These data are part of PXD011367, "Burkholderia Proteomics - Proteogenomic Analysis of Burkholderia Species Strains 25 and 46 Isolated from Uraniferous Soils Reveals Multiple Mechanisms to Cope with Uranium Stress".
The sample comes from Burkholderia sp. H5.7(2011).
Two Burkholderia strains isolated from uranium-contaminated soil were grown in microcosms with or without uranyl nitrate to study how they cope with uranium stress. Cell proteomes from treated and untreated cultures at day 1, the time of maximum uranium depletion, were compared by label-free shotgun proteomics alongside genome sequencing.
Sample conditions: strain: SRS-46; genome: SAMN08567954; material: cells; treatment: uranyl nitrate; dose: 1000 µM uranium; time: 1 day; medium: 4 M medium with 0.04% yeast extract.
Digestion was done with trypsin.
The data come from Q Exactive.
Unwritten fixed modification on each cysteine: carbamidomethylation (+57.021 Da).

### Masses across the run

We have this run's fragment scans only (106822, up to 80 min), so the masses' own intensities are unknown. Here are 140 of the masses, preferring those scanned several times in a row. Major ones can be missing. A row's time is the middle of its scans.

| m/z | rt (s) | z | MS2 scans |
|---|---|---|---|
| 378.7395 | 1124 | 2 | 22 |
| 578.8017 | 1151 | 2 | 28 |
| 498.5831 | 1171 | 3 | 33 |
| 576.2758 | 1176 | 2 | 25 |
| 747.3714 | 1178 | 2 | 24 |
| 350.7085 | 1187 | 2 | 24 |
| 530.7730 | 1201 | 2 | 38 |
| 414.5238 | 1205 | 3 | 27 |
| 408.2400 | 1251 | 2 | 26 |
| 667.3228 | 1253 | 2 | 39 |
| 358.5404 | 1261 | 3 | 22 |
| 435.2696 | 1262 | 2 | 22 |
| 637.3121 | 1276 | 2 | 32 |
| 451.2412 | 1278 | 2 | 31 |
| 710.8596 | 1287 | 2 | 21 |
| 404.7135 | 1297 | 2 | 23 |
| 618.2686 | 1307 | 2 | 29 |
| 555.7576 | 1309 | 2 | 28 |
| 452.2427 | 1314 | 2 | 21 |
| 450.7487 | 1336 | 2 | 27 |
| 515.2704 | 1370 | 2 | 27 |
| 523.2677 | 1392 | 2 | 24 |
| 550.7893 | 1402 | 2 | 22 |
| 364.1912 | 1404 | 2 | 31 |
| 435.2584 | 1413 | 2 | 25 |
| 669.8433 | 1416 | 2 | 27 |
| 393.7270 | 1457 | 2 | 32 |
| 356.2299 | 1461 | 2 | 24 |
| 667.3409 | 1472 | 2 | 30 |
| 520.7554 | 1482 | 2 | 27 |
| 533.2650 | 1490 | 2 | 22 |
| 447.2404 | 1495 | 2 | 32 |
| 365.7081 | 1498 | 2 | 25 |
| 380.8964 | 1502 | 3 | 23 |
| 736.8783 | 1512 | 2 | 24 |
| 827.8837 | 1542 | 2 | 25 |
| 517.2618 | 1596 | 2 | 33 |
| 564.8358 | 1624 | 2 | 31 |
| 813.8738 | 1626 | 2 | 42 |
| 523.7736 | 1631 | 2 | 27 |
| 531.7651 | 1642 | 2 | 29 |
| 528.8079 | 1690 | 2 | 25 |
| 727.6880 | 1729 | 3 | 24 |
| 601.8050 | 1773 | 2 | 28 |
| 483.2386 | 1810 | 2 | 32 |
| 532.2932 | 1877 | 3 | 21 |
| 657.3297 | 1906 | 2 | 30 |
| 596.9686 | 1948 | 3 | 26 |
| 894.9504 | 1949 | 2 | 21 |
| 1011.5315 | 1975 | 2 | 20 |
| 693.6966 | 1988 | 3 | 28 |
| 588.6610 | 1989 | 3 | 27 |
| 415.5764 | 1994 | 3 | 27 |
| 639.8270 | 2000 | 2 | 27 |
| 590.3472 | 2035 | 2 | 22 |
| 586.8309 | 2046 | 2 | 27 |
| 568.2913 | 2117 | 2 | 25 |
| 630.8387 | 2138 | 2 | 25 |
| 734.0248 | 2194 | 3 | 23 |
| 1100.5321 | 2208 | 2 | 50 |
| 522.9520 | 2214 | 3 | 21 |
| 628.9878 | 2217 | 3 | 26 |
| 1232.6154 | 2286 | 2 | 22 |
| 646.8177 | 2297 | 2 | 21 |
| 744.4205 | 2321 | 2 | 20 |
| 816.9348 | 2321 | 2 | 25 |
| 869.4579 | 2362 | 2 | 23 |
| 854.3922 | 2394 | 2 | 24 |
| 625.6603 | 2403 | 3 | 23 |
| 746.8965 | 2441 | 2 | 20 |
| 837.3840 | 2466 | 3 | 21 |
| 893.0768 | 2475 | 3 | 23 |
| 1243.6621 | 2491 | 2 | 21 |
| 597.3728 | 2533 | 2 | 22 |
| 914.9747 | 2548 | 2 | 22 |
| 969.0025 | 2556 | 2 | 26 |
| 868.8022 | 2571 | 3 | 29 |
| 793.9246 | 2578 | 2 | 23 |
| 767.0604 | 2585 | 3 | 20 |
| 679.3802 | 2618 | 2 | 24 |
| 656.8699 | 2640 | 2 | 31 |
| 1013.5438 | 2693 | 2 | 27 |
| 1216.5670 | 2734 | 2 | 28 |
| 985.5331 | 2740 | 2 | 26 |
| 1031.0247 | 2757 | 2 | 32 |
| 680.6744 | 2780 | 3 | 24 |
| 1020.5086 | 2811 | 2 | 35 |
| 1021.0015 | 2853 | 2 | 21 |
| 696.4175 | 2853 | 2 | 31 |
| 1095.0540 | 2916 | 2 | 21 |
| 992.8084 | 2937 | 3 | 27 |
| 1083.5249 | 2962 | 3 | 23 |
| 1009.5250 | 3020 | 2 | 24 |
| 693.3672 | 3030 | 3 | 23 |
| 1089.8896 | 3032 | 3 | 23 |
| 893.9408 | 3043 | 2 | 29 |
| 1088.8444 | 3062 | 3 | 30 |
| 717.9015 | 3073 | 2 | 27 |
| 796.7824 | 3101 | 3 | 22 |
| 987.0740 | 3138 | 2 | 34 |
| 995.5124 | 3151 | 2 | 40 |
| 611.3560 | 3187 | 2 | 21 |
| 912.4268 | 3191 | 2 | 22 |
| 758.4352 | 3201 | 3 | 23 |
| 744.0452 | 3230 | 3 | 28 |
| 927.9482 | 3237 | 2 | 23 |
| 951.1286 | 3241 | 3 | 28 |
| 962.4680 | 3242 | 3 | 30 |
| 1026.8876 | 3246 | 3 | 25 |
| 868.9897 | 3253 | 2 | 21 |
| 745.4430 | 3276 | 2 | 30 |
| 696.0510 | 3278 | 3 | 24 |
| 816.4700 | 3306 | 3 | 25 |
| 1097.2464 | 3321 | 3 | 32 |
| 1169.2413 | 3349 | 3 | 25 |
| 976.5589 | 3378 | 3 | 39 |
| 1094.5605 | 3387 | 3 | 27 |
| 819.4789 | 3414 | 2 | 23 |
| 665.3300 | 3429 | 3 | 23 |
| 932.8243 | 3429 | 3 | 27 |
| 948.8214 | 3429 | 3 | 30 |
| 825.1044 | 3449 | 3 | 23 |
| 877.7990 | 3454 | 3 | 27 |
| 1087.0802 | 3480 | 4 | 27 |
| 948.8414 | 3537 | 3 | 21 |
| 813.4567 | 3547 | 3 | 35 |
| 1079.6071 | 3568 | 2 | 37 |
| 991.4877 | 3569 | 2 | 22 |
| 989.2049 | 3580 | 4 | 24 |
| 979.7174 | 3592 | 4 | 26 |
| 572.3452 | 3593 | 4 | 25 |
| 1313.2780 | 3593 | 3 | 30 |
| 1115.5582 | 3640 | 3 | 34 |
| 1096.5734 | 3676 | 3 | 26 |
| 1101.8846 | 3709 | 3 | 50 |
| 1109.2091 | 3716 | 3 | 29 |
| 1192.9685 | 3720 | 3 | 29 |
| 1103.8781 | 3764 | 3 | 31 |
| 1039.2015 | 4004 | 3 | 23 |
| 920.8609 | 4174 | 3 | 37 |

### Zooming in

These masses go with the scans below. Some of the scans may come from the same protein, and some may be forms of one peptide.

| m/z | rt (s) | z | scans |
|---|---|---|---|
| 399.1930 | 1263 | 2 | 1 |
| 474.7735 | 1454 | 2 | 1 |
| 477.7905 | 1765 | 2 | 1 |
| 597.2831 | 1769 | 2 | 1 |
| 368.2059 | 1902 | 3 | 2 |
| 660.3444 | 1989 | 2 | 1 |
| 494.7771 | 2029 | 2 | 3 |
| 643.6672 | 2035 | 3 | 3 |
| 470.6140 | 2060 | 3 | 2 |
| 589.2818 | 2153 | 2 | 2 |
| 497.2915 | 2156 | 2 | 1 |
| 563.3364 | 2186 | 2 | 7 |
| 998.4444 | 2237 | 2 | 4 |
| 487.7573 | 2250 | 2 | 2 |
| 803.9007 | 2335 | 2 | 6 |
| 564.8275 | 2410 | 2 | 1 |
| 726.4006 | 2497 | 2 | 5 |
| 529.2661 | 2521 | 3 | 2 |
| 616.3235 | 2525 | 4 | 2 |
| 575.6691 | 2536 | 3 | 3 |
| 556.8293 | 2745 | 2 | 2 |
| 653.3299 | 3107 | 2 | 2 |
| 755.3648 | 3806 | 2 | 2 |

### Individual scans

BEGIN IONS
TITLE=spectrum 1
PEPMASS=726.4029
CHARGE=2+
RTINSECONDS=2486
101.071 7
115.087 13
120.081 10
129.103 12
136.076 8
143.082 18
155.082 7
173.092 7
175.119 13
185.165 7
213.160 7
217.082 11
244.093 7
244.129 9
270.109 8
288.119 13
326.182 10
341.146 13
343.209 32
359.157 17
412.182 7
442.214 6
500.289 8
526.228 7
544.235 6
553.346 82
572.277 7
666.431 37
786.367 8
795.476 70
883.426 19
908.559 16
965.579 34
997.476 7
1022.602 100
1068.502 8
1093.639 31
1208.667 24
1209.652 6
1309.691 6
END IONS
Putative peptide: AATDAGGIELPLPAR
Probability: 0.90
Peak annotations: 115.09 (a2), 143.08 (b2), 155.08 (internal AT-H2O), 173.09 (internal AT), 175.12 (y1), 217.08 (internal TD), 244.09 (internal DAG), 244.13 (b3), 270.11 (internal ATD-H2O), 288.12 (internal ATD), 326.18 (y3-NH3), 341.15 (b4-H2O), 343.21 (y3), 359.16 (b4), 412.18 (b5-H2O), 526.23 (b7-H2O), 544.24 (b7), 553.35 (y5), 666.43 (y6), 786.37 (b9), 795.48 (y7), 908.56 (y8), 965.58 (y9), 1022.60 (y10), 1093.64 (y11), 1208.67 (y12)

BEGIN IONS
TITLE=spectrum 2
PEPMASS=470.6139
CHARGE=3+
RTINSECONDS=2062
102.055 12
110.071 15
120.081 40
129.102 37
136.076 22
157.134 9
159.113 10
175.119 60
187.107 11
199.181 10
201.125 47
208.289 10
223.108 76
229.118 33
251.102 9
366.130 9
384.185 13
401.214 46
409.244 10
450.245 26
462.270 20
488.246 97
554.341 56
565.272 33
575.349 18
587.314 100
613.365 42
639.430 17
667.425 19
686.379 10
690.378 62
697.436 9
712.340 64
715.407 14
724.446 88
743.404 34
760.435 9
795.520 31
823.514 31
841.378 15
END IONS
Putative peptide: QRLVGIGVVSPER
Probability: 0.99
Peak annotations: 102.06 (imm. E), 159.11 (internal VS-CO), 175.12 (y1), 187.11 (internal VS), 384.19 (y3-NH3), 401.21 (y3), 488.25 (y4), 554.34 (b5), 587.31 (y5), 639.43 (a6), 667.43 (b6), 686.38 (y6), 724.45 (b7), 743.40 (y7), 795.52 (a8), 823.51 (b8)
Another precursor seems to contribute: SYDLSSLR [z=2] - 251.10 (b2), 366.13 (b3), 462.27 (y4), 575.35 (y5), 690.38 (y6)

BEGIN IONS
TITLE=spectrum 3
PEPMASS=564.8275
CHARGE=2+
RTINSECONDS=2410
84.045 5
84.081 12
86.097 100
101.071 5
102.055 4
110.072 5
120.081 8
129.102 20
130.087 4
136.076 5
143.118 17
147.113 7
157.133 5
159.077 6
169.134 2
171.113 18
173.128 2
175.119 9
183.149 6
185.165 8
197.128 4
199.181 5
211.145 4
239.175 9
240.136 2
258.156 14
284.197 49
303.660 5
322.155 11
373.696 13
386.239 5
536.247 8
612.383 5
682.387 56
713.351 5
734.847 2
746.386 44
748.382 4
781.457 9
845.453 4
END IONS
Putative peptide: GIIVPIVDM(ox)R
Probability: 0.99
Peak annotations: 86.10 (imm. L/I), 143.12 (a2), 169.13 (internal VP-CO), 171.11 (b2), 175.12 (y1), 183.15 (internal PI-CO), 197.13 (internal VP), 211.15 (internal PI), 258.16 (y2-CH4SO), 284.20 (b3), 322.16 (y2), 373.70 (y6 2+), 536.25 (y4), 682.39 (y6-CH4SO), 746.39 (y6), 781.46 (y7-CH4SO), 845.45 (y7)

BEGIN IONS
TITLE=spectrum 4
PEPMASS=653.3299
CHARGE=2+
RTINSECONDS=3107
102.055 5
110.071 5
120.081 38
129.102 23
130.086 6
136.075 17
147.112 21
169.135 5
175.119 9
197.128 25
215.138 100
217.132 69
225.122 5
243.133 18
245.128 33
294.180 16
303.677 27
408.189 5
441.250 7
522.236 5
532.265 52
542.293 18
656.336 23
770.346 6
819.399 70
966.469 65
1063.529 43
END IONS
Putative peptide: ELPFYNTFFK
Probability: 0.99
Peak annotations: 102.06 (a1), 120.08 (imm. F), 129.10 (y1-H2O), 130.09 (y1-NH3), 136.08 (imm. Y), 147.11 (y1), 215.14 (a2), 217.13 (internal PF-CO), 225.12 (b2-H2O), 243.13 (b2), 245.13 (internal PF), 294.18 (y2), 408.19 (internal PFY), 441.25 (y3), 522.24 (internal PFYN), 532.27 (y8 2+), 542.29 (y4), 656.34 (y5), 770.35 (internal PFYNTF), 819.40 (y6), 966.47 (y7), 1063.53 (y8)

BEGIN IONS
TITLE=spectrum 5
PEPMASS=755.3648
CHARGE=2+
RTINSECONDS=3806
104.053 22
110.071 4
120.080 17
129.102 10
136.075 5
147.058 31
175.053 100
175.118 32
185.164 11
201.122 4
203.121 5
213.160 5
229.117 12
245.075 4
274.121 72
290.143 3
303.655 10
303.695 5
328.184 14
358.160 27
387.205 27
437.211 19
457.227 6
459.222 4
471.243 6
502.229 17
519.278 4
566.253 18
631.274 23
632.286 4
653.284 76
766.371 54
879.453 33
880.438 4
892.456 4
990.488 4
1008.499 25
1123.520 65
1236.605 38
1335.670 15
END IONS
Putative peptide: (carb)-MVLDELISEFDR
Probability: 0.90
Peak annotations: 104.05 (imm. M), 120.08 (imm. F), 147.06 (a1), 175.05 (b1), 175.12 (y1), 185.16 (internal VL-CO), 201.12 (internal IS), 213.16 (internal VL), 229.12 (internal LD), 245.08 (internal DE), 274.12 (b2), 290.14 (y2), 328.18 (internal VLD), 358.16 (internal LDE), 387.21 (b3), 437.21 (y3), 457.23 (internal VLDE), 471.24 (internal LDEL), 502.23 (b4), 566.25 (y4), 631.27 (b5), 653.28 (y5), 766.37 (y6), 879.45 (y7), 990.49 (y8-H2O), 1008.50 (y8), 1123.52 (y9), 1236.61 (y10), 1335.67 (y11)

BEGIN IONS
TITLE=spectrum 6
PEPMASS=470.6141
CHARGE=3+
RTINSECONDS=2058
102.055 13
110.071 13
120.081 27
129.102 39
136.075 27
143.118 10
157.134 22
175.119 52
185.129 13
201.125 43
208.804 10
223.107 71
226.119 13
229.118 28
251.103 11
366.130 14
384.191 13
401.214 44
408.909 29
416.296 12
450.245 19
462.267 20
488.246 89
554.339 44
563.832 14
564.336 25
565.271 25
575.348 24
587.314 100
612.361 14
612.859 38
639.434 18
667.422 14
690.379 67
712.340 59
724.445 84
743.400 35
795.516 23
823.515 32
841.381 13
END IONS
Same precursor as scan 2 and at about the same time. The peaks in common include that scan's b6, b7, b8, y1, y3, y4, y5 and y7.
Putative peptide: QRLVGIGVVSPER
Probability: 0.99
Peak annotations: 102.06 (imm. E), 175.12 (y1), 384.19 (y3-NH3), 401.21 (y3), 488.25 (y4), 554.34 (b5), 587.31 (y5), 667.42 (b6), 724.45 (b7), 743.40 (y7), 795.52 (a8), 823.52 (b8)
Another precursor seems to contribute: SYDLSSLR [z=2] - 251.10 (b2), 366.13 (b3), 462.27 (y4), 575.35 (y5), 690.38 (y6)

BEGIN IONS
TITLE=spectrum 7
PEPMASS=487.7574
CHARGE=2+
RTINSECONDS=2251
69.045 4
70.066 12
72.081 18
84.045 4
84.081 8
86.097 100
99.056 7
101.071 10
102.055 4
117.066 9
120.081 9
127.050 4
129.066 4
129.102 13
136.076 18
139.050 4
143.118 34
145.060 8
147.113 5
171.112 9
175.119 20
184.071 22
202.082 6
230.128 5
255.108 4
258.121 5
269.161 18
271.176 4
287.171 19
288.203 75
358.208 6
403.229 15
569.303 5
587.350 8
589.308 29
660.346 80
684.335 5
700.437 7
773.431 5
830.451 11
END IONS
Putative peptide: GSGIAWDLR
Probability: 0.99
Peak annotations: 86.10 (imm. L/I), 117.07 (a2), 127.05 (b2-H2O), 143.12 (internal GI-CO), 145.06 (b2), 171.11 (internal GI), 175.12 (y1), 184.07 (b3-H2O), 202.08 (b3), 271.18 (y2-NH3), 288.20 (y2), 403.23 (y3), 589.31 (y4), 660.35 (y5), 773.43 (y6), 830.45 (y7)

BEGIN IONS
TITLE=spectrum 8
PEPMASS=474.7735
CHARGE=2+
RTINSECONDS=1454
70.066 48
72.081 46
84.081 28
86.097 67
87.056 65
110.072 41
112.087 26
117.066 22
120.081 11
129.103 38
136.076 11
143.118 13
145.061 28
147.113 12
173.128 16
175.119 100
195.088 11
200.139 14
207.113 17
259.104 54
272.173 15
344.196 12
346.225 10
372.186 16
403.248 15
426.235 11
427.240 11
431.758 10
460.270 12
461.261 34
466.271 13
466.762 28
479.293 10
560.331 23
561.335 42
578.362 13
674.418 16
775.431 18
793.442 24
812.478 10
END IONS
Putative peptide: AQTAVRFR
Probability: 0.90
Peak annotations: 72.08 (imm. V), 112.09 (imm. R-NH3), 120.08 (imm. F), 175.12 (y1), 344.20 (a4), 372.19 (b4), 403.25 (internal VRF), 461.26 (y3-NH3), 560.33 (y4-NH3)

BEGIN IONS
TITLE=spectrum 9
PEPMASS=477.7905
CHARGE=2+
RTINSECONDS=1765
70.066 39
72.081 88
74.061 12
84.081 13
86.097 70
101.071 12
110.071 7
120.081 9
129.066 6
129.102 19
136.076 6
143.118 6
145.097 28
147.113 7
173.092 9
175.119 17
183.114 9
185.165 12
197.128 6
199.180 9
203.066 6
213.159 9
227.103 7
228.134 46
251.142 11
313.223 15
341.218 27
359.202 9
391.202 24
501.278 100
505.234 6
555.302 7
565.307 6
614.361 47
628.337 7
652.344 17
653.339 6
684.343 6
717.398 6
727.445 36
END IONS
Putative peptide: GAVILPAGTR
Probability: 0.99
Peak annotations: 70.07 (imm. P), 72.08 (imm. V), 74.06 (imm. T), 86.10 (imm. L/I), 101.07 (a2), 129.07 (b2), 175.12 (y1), 185.17 (internal VI-CO), 213.16 (internal VI), 228.13 (b3), 251.14 (y5 2+), 313.22 (a4), 341.22 (b4), 501.28 (y5), 614.36 (y6), 727.45 (y7)

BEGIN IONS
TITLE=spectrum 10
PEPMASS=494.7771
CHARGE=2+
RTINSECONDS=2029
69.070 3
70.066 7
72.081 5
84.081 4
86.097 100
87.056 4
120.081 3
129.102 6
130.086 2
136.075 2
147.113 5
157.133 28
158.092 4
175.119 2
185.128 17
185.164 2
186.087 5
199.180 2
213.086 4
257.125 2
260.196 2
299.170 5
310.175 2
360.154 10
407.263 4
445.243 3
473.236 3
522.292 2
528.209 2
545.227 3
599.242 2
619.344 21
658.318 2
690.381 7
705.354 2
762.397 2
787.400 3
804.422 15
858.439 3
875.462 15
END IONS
Putative peptide: IANAPDFIK
Probability: 0.99
Peak annotations: 70.07 (imm. P), 84.08 (imm. K-NH3), 86.10 (imm. L/I), 87.06 (imm. N), 120.08 (imm. F), 129.10 (y1-H2O), 130.09 (y1-NH3), 147.11 (y1), 157.13 (a2), 158.09 (internal AN-CO), 185.13 (b2), 186.09 (internal AN), 213.09 (internal PD), 257.13 (internal ANA), 260.20 (y2), 299.17 (b3), 310.18 (y5 2+), 360.15 (internal PDF), 407.26 (y3), 473.24 (internal PDFI), 522.29 (y4), 619.34 (y5), 690.38 (y6), 787.40 (y7-NH3), 804.42 (y7), 858.44 (y8-NH3), 875.46 (y8)

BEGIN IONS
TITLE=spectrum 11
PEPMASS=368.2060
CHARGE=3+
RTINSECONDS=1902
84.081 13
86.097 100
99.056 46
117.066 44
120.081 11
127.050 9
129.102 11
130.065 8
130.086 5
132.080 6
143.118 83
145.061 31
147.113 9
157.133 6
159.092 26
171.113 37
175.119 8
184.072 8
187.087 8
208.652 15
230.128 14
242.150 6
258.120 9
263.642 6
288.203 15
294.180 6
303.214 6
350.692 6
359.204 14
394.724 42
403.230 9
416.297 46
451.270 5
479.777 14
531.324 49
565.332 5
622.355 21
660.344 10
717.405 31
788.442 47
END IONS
Relative to scan 7, this peptide measures about 128.10 Da heavier. Recurring here: scan 7's b2. Shifted by that mass: scan 7's y1 to 303.21 (y2 here), y2 to 416.30 (y3 here), y3 to 531.32 (y4 here), y4 to 717.41 (y5 here), y5 to 788.44 (y6 here).
Putative peptide: GSGIAWDLRK
Probability: 0.99
Peak annotations: 84.08 (imm. K-NH3), 86.10 (imm. L/I), 117.07 (a2), 127.05 (b2-H2O), 129.10 (y1-H2O), 130.09 (y1-NH3), 143.12 (internal GI-CO), 145.06 (b2), 147.11 (y1), 159.09 (imm. W), 171.11 (internal GI), 184.07 (b3-H2O), 208.65 (y3 2+), 242.15 (internal GIA), 303.21 (y2), 350.69 (y5-NH3 2+), 359.20 (y5 2+), 394.72 (y6 2+), 416.30 (y3), 451.27 (y7 2+), 479.78 (y8 2+), 531.32 (y4), 717.41 (y5), 788.44 (y6)

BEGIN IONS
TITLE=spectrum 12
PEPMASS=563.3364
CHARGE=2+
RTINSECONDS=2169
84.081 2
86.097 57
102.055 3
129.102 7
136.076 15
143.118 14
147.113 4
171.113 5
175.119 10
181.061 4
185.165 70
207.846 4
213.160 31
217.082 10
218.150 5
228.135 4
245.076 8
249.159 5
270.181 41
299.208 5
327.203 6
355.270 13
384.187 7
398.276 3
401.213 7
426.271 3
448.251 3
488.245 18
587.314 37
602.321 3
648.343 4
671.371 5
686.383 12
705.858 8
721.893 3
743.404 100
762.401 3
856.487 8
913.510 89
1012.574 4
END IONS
Against scan 2, the neutral mass is about 284.16 Da lighter. The peaks in common include scan 2's y1, y3, y4, y5, y6 and y7. Moved by the same mass: scan 2's b5 to 270.18 (b3 here).
Putative peptide: LVGIGVVSPER
Probability: 0.99
Peak annotations: 86.10 (imm. L/I), 102.06 (imm. E), 143.12 (internal GI-CO), 171.11 (internal GI), 175.12 (y1), 185.17 (a2), 213.16 (b2), 228.14 (internal GIG), 270.18 (b3), 327.20 (internal VGIG), 384.19 (y3-NH3), 401.21 (y3), 448.25 (y9-H2O 2+), 488.25 (y4), 587.31 (y5), 686.38 (y6), 743.40 (y7), 856.49 (y8), 913.51 (y9), 1012.57 (y10)

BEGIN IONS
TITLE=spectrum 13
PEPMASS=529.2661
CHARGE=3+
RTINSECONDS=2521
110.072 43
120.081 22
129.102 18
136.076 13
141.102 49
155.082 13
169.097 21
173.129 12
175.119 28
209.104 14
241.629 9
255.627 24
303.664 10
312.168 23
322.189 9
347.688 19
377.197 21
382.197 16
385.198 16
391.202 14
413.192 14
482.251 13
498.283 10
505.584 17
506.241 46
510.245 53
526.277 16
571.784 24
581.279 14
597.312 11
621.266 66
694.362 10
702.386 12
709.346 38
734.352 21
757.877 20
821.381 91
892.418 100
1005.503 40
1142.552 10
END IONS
Putative peptide: APGFAHLASLDEMAR
Probability: 0.99
Peak annotations: 110.07 (imm. H), 120.08 (imm. F), 141.10 (a2), 155.08 (internal PG), 169.10 (b2), 175.12 (y1), 209.10 (internal AH), 322.19 (internal AHL), 347.69 (b7 2+), 377.20 (y3), 413.19 (internal GFAH), 505.58 (y14 3+), 506.24 (y4), 510.25 (internal PGFAH), 571.78 (y10 2+), 581.28 (b6), 621.27 (y5), 694.36 (b7), 709.35 (y13 2+), 734.35 (y6), 757.88 (y14 2+), 821.38 (y7), 892.42 (y8), 1005.50 (y9), 1142.55 (y10)

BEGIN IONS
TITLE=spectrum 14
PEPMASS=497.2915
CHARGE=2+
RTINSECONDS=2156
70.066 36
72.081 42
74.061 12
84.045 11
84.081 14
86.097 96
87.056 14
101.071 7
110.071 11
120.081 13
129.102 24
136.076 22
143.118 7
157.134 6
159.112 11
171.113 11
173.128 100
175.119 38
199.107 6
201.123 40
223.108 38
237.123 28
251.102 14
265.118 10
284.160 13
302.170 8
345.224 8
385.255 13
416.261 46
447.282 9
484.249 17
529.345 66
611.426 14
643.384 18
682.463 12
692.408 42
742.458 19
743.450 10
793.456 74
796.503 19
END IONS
Putative peptide: SLTYLAAVR
Probability: 0.99
Peak annotations: 72.08 (imm. V), 74.06 (imm. T), 86.10 (imm. L/I), 136.08 (imm. Y), 143.12 (internal AV-CO), 171.11 (internal AV), 173.13 (a2), 175.12 (y1), 201.12 (b2), 237.12 (internal TY-CO), 265.12 (internal TY), 284.16 (b3-H2O), 302.17 (b3), 345.22 (y3), 416.26 (y4), 529.35 (y5), 692.41 (y6), 793.46 (y7)

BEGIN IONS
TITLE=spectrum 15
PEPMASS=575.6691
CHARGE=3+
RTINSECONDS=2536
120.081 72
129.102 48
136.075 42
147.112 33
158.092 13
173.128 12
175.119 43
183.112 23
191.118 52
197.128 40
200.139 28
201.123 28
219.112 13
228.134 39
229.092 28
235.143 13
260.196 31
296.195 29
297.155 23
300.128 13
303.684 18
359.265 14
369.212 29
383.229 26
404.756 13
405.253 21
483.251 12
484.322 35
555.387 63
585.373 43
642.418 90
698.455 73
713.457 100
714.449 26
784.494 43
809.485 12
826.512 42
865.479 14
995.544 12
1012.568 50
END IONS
Putative peptide: unassigned

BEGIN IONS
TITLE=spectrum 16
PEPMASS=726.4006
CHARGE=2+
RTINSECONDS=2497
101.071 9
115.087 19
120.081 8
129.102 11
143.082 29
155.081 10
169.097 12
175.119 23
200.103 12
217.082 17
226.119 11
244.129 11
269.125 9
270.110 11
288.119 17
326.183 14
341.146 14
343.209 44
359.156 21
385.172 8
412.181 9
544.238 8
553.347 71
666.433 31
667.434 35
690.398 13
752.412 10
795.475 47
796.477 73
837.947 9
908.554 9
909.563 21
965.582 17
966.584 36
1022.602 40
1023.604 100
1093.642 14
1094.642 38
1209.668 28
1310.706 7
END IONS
The same precursor as scan 1 and at about the same time. Recurring here: scan 1's y3, y5, y6, y7, y8, y9, y10 and y11.
Putative peptide: AATDAGGIELPLPAR
Probability: 0.99
Peak annotations: 115.09 (a2), 143.08 (b2), 169.10 (internal PA), 175.12 (y1), 217.08 (internal TD), 226.12 (b3-H2O), 244.13 (b3), 270.11 (internal ATD-H2O), 288.12 (internal ATD), 326.18 (y3-NH3), 341.15 (b4-H2O), 343.21 (y3), 359.16 (b4), 412.18 (b5-H2O), 544.24 (b7), 553.35 (y5), 666.43 (y6), 795.48 (y7), 908.55 (y8), 965.58 (y9), 1022.60 (y10), 1093.64 (y11)

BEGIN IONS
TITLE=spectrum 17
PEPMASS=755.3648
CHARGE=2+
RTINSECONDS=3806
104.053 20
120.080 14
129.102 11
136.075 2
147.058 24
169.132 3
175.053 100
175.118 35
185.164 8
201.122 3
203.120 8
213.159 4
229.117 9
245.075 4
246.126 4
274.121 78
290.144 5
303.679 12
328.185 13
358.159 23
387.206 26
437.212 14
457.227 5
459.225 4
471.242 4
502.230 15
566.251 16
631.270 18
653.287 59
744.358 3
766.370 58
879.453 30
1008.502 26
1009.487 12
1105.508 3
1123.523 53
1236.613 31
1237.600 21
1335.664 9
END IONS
Same precursor as scan 5 and at about the same time. Recurring here: that scan's y4, y5, y6, y7, y8, y9, y10 and y11.
Putative peptide: (carb)-MVLDELISEFDR
Probability: 0.90
Peak annotations: 104.05 (imm. M), 120.08 (imm. F), 147.06 (a1), 175.05 (b1), 175.12 (y1), 185.16 (internal VL-CO), 201.12 (internal IS), 213.16 (internal VL), 229.12 (internal LD), 245.08 (internal DE), 246.13 (a2), 274.12 (b2), 290.14 (y2), 328.19 (internal VLD), 358.16 (internal LDE), 387.21 (b3), 437.21 (y3), 457.23 (internal VLDE), 471.24 (internal LDEL), 502.23 (b4), 566.25 (y4), 631.27 (b5), 653.29 (y5), 744.36 (b6), 766.37 (y6), 879.45 (y7), 1008.50 (y8), 1105.51 (y9-H2O), 1123.52 (y9), 1236.61 (y10), 1335.66 (y11)

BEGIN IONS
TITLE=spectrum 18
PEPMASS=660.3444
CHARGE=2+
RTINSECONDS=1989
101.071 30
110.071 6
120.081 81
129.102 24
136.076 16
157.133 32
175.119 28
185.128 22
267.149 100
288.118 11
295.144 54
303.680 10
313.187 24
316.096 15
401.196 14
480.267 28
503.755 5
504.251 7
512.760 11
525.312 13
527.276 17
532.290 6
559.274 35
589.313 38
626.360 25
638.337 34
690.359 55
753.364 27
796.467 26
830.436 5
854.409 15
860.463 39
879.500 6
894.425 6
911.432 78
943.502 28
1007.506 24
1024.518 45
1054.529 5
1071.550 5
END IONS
Putative peptide: ALQM(ox)GLTGPM(ox)LR
Probability: 0.99
Peak annotations: 101.07 (imm. Q), 157.13 (a2), 175.12 (y1), 185.13 (b2), 313.19 (b3), 504.25 (y9 2+), 525.31 (y5-CH4SO), 532.29 (y4), 559.27 (y10-H2O 2+), 589.31 (y5), 626.36 (y6-CH4SO), 690.36 (y6), 796.47 (y8-CH4SO), 860.46 (y8), 943.50 (y9-CH4SO), 1007.51 (y9)

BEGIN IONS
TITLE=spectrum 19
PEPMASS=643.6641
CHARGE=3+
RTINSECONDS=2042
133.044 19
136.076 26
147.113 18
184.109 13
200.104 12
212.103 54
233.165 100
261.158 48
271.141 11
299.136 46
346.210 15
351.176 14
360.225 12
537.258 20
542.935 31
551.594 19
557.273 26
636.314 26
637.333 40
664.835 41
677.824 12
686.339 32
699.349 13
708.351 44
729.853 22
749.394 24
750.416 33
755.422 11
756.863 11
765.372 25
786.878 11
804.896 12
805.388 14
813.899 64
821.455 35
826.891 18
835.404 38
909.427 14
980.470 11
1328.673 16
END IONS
Putative peptide: VNHVGEICAQALYQAQK
Probability: 0.99
Peak annotations: 133.04 (imm. C(cam)), 136.08 (imm. Y), 147.11 (y1), 271.14 (internal AQA), 346.21 (y3), 351.18 (b3), 636.31 (b6), 637.33 (y5), 749.39 (b7), 750.42 (y6), 821.46 (y7), 909.43 (b8), 980.47 (b9)

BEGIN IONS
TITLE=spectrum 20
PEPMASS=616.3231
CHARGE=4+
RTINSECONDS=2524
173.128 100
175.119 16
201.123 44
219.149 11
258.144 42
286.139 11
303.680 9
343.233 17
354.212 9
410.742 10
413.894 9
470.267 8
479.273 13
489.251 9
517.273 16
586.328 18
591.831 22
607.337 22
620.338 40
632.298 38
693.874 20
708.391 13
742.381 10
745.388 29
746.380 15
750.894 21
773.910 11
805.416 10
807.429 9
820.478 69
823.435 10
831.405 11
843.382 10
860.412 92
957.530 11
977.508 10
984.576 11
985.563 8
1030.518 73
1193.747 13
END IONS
Putative peptide: ADIK(carb)NYTLNFGPQHPAAHGVLR
Probability: 0.35
Peak annotations: 175.12 (y1), 410.74 (y8 2+), 413.89 (y12 3+), 479.27 (y9 2+), 591.83 (y11 2+), 620.34 (y12 2+), 632.30 (b11-NH3 2+), 693.87 (y13 2+), 742.38 (y14-NH3 2+), 750.89 (y14 2+), 807.43 (y15 2+), 820.48 (y8), 831.41 (b7-H2O), 957.53 (y9)

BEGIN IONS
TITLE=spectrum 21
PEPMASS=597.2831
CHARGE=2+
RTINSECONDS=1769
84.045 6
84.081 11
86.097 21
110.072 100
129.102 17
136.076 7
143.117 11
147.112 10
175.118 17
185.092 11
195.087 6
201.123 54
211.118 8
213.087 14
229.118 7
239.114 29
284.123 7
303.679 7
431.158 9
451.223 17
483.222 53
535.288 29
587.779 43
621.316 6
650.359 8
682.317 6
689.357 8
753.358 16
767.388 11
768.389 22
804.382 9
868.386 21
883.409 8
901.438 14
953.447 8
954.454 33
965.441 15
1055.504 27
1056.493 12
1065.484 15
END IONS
Putative peptide: DLPDAM(ox)PQYK
Probability: 0.99
Peak annotations: 84.05 (imm. Q-NH3), 84.08 (imm. K-NH3), 86.10 (imm. L/I), 129.10 (y1-H2O), 136.08 (imm. Y), 147.11 (y1), 201.12 (a2), 229.12 (b2), 284.12 (internal PDA), 431.16 (internal PDAM(ox)), 451.22 (y8-CH4SO 2+), 483.22 (y8 2+), 535.29 (y4), 682.32 (y5), 689.36 (y6-CH4SO), 753.36 (y6), 804.38 (y7-CH4SO), 868.39 (y7), 901.44 (y8-CH4SO), 965.44 (y8)

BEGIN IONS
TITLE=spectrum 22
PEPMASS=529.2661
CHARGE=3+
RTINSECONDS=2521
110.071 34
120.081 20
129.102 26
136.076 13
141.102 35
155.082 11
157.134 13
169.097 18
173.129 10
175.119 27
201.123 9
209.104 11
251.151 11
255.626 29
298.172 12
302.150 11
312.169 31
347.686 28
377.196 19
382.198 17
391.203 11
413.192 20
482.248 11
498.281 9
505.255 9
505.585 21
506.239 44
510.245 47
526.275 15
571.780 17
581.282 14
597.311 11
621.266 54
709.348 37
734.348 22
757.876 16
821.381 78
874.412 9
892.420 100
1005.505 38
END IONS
Same precursor as scan 13 and at about the same time. The peaks in common include that scan's y6, y7, y8, y9, y10 2+, y13 2+, y14 2+ and y14 3+.
Putative peptide: APGFAHLASLDEMAR
Probability: 0.99
Peak annotations: 110.07 (imm. H), 120.08 (imm. F), 141.10 (a2), 155.08 (internal PG), 169.10 (b2), 173.13 (internal SL-CO), 175.12 (y1), 201.12 (internal SL), 209.10 (internal AH), 251.15 (internal HL), 302.15 (internal PGF), 347.69 (b7 2+), 377.20 (y3), 413.19 (internal GFAH), 505.59 (y14 3+), 506.24 (y4), 510.25 (internal PGFAH), 571.78 (y10 2+), 581.28 (b6), 621.27 (y5), 709.35 (y13 2+), 734.35 (y6), 757.88 (y14 2+), 821.38 (y7), 874.41 (y8-H2O), 892.42 (y8), 1005.51 (y9)

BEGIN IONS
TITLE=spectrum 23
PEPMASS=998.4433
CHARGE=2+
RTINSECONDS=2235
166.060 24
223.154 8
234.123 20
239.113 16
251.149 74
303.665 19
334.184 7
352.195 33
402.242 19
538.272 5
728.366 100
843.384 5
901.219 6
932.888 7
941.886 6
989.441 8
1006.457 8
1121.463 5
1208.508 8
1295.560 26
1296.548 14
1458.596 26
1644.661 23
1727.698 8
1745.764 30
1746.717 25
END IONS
Putative peptide: not identified

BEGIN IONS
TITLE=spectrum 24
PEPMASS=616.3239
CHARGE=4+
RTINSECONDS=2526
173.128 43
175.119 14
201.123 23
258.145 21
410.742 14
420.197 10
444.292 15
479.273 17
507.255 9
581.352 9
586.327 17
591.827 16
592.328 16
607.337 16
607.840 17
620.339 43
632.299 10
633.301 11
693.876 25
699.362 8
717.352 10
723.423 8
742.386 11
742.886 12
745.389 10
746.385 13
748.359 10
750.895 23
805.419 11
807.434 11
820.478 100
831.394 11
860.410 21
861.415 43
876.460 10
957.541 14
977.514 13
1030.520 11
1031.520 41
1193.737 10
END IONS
Putative peptide: ADIK(carb)NYTLNFGPQHPAAHGVLR
Probability: 0.65
Other candidates: (carb)-ADIKNYTLNFGPQHPAAHGVLR 0.15
Peak annotations (top candidate): 175.12 (y1), 410.74 (y8 2+), 420.20 (internal GPQH), 444.29 (y4), 479.27 (y9 2+), 581.35 (y5), 591.83 (y11 2+), 592.33 (y11 2+ iso1), 620.34 (y12 2+), 632.30 (b11-NH3 2+), 693.88 (y13 2+), 723.42 (y7), 742.39 (y14-NH3 2+), 742.89 (y14-NH3 2+ iso1), 748.36 (b6), 750.90 (y14 2+), 807.43 (y15 2+), 820.48 (y8), 831.39 (b7-H2O), 861.42 (b15-H2O 2+), 957.54 (y9)

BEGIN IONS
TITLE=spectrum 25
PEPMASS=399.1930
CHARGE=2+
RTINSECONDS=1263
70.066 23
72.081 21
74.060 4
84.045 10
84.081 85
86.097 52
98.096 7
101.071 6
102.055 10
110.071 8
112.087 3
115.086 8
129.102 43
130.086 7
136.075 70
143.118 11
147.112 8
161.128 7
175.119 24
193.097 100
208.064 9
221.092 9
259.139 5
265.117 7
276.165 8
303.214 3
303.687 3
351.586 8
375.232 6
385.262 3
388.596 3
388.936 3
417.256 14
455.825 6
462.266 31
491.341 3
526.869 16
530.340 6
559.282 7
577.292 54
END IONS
Putative peptide: GYDSVTR
Probability: 0.99
Peak annotations: 72.08 (imm. V), 74.06 (imm. T), 112.09 (imm. R-NH3), 136.08 (imm. Y), 175.12 (y1), 193.10 (a2), 221.09 (b2), 259.14 (y2-NH3), 276.17 (y2), 375.23 (y3), 462.27 (y4), 559.28 (y5-H2O), 577.29 (y5)

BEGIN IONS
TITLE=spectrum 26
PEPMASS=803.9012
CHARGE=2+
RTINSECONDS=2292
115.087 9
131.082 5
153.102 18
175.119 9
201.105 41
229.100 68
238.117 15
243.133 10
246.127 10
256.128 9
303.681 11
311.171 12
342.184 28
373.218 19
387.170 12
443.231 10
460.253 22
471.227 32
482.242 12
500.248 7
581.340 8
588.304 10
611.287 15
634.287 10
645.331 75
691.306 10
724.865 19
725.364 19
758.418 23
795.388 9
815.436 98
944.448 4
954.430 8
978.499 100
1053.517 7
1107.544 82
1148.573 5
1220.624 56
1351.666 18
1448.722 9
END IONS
Putative peptide: no peptide assigned

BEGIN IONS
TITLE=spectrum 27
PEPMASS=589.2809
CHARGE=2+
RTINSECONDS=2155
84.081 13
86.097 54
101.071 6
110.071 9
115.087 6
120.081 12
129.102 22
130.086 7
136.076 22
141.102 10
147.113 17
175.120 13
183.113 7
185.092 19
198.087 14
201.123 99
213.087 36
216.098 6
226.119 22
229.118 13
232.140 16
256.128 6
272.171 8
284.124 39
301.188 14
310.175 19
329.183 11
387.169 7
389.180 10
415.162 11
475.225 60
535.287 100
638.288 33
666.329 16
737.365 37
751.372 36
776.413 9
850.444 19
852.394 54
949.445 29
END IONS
Against scan 21, the neutral mass is about 16.00 Da lighter. Recurring here: that scan's b2, y1 and y4. Shifted by that mass, divided by the ion's charge: scan 21's y5 to 666.33, y6 to 737.37, y7 to 852.39, y8 to 949.45, y8 2+ to 475.23.
Putative peptide: DLPDAMPQYK
Probability: 0.99
Peak annotations: 84.08 (imm. K-NH3), 86.10 (imm. L/I), 101.07 (imm. Q), 129.10 (y1-H2O), 130.09 (y1-NH3), 136.08 (imm. Y), 147.11 (y1), 185.09 (internal PD-CO), 201.12 (a2), 213.09 (internal PD), 226.12 (internal PQ), 229.12 (b2), 284.12 (internal PDA), 310.18 (y2), 389.18 (internal PQY), 415.16 (internal PDAM), 475.23 (y8 2+), 535.29 (y4), 666.33 (y5), 737.37 (y6), 852.39 (y7), 949.45 (y8)

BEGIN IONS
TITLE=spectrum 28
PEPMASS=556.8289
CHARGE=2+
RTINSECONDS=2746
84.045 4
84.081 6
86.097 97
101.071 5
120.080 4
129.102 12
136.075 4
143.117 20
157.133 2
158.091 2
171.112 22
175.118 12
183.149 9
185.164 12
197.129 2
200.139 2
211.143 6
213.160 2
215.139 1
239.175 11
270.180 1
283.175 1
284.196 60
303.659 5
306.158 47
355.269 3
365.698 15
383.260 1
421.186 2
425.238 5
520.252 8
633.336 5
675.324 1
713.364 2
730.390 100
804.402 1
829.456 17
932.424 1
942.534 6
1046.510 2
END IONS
Relative to scan 3, the neutral mass is about 16.00 Da lighter. Recurring here: that scan's b2, b3 and y1. Shifted by that mass, divided by the ion's charge: that scan's y2 to 306.16, y4 to 520.25, y6 to 730.39, y6 2+ to 365.70, y7 to 829.46.
Putative peptide: GIIVPIVDMR
Probability: 0.99
Peak annotations: 86.10 (imm. L/I), 143.12 (a2), 158.09 (y1-NH3), 171.11 (b2), 175.12 (y1), 183.15 (internal PI-CO), 185.16 (internal IV-CO), 197.13 (internal VP), 211.14 (internal PI), 213.16 (internal IV), 284.20 (b3), 306.16 (y2), 355.27 (a4), 365.70 (y6 2+), 383.26 (b4), 421.19 (y3), 425.24 (internal PIVD), 520.25 (y4), 633.34 (y5), 713.36 (y6-NH3), 730.39 (y6), 829.46 (y7), 942.53 (y8)

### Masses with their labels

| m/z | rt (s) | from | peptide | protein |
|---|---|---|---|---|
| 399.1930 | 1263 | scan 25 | GYDSVTR | Chemotaxis protein CheW (A0A2S8IIS0) |
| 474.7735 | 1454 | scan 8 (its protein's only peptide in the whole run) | AQTAVRFR | Heme-binding protein (A0A0J5WEK8) (rests on one peptide) |
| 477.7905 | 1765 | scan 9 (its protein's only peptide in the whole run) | GAVILPAGTR | Molybdopterin molybdenumtransferase (A0AA89CJ72) (rests on one peptide) |
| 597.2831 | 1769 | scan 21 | DLPDAM(ox)PQYK | nuoD |
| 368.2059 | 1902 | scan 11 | GSGIAWDLRK | nuoD |
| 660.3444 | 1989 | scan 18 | ALQM(ox)GLTGPM(ox)LR | nuoD |
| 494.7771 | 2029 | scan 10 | IANAPDFIK | Chemotaxis protein CheW (A0A2S8IIS0) |
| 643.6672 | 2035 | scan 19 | VNHVGEICAQALYQAQK | coq7 |
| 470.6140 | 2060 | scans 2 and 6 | QRLVGIGVVSPER | nuoD |
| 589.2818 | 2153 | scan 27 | DLPDAMPQYK | nuoD |
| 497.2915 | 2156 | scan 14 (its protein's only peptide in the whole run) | SLTYLAAVR | Acyl-CoA dehydrogenase family protein (A0A8E1VBU7) (rests on one peptide) |
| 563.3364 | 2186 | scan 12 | LVGIGVVSPER | nuoD |
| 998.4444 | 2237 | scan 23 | no label | - |
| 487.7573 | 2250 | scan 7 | GSGIAWDLR | nuoD |
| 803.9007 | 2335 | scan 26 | no label | - |
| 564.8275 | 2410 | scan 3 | GIIVPIVDM(ox)R | Chemotaxis protein CheW (A0A2S8IIS0) |
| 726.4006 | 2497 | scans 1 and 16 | AATDAGGIELPLPAR | coq7 |
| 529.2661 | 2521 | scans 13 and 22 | APGFAHLASLDEMAR | nuoD |
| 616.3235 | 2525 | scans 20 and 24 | ADIK(carb)NYTLNFGPQHPAAHGVLR (site uncertain) | nuoD |
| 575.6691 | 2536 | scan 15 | no label | - |
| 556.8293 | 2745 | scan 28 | GIIVPIVDMR | Chemotaxis protein CheW (A0A2S8IIS0) |
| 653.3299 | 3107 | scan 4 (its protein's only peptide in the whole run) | ELPFYNTFFK | Aspartate aminotransferase family protein (A0A2S8J5E5) (rests on one peptide) |
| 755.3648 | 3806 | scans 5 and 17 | (carb)-MVLDELISEFDR | coq7 |

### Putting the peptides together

- Scans 1, 5, 16, 17 and 19: 3 peptides of 3-demethoxyubiquinol 3-hydroxylase (coq7, A0AAW3NA18, Burkholderia ubonensis). These scans cover residues 1-12, 52-68 and 177-191 of its 208 residues.
- Scans 2, 6, 7, 11, 12, 13, 18, 21, 22, 24 and 27: 8 peptides of NADH-quinone oxidoreductase subunit D (nuoD, A0A102L5Y5, Burkholderia ubonensis). These scans cover residues 2-23, 162-171, 222-256 and 380-394 of its 417 residues. Scan 20 may belong here too.
- Scans 3, 10, 25 and 28: 3 peptides of Chemotaxis protein CheW (C5615_25445, A0A2S8IIS0, Burkholderia cepacia). These scans cover residues 51-66 and 73-82 of its 174 residues.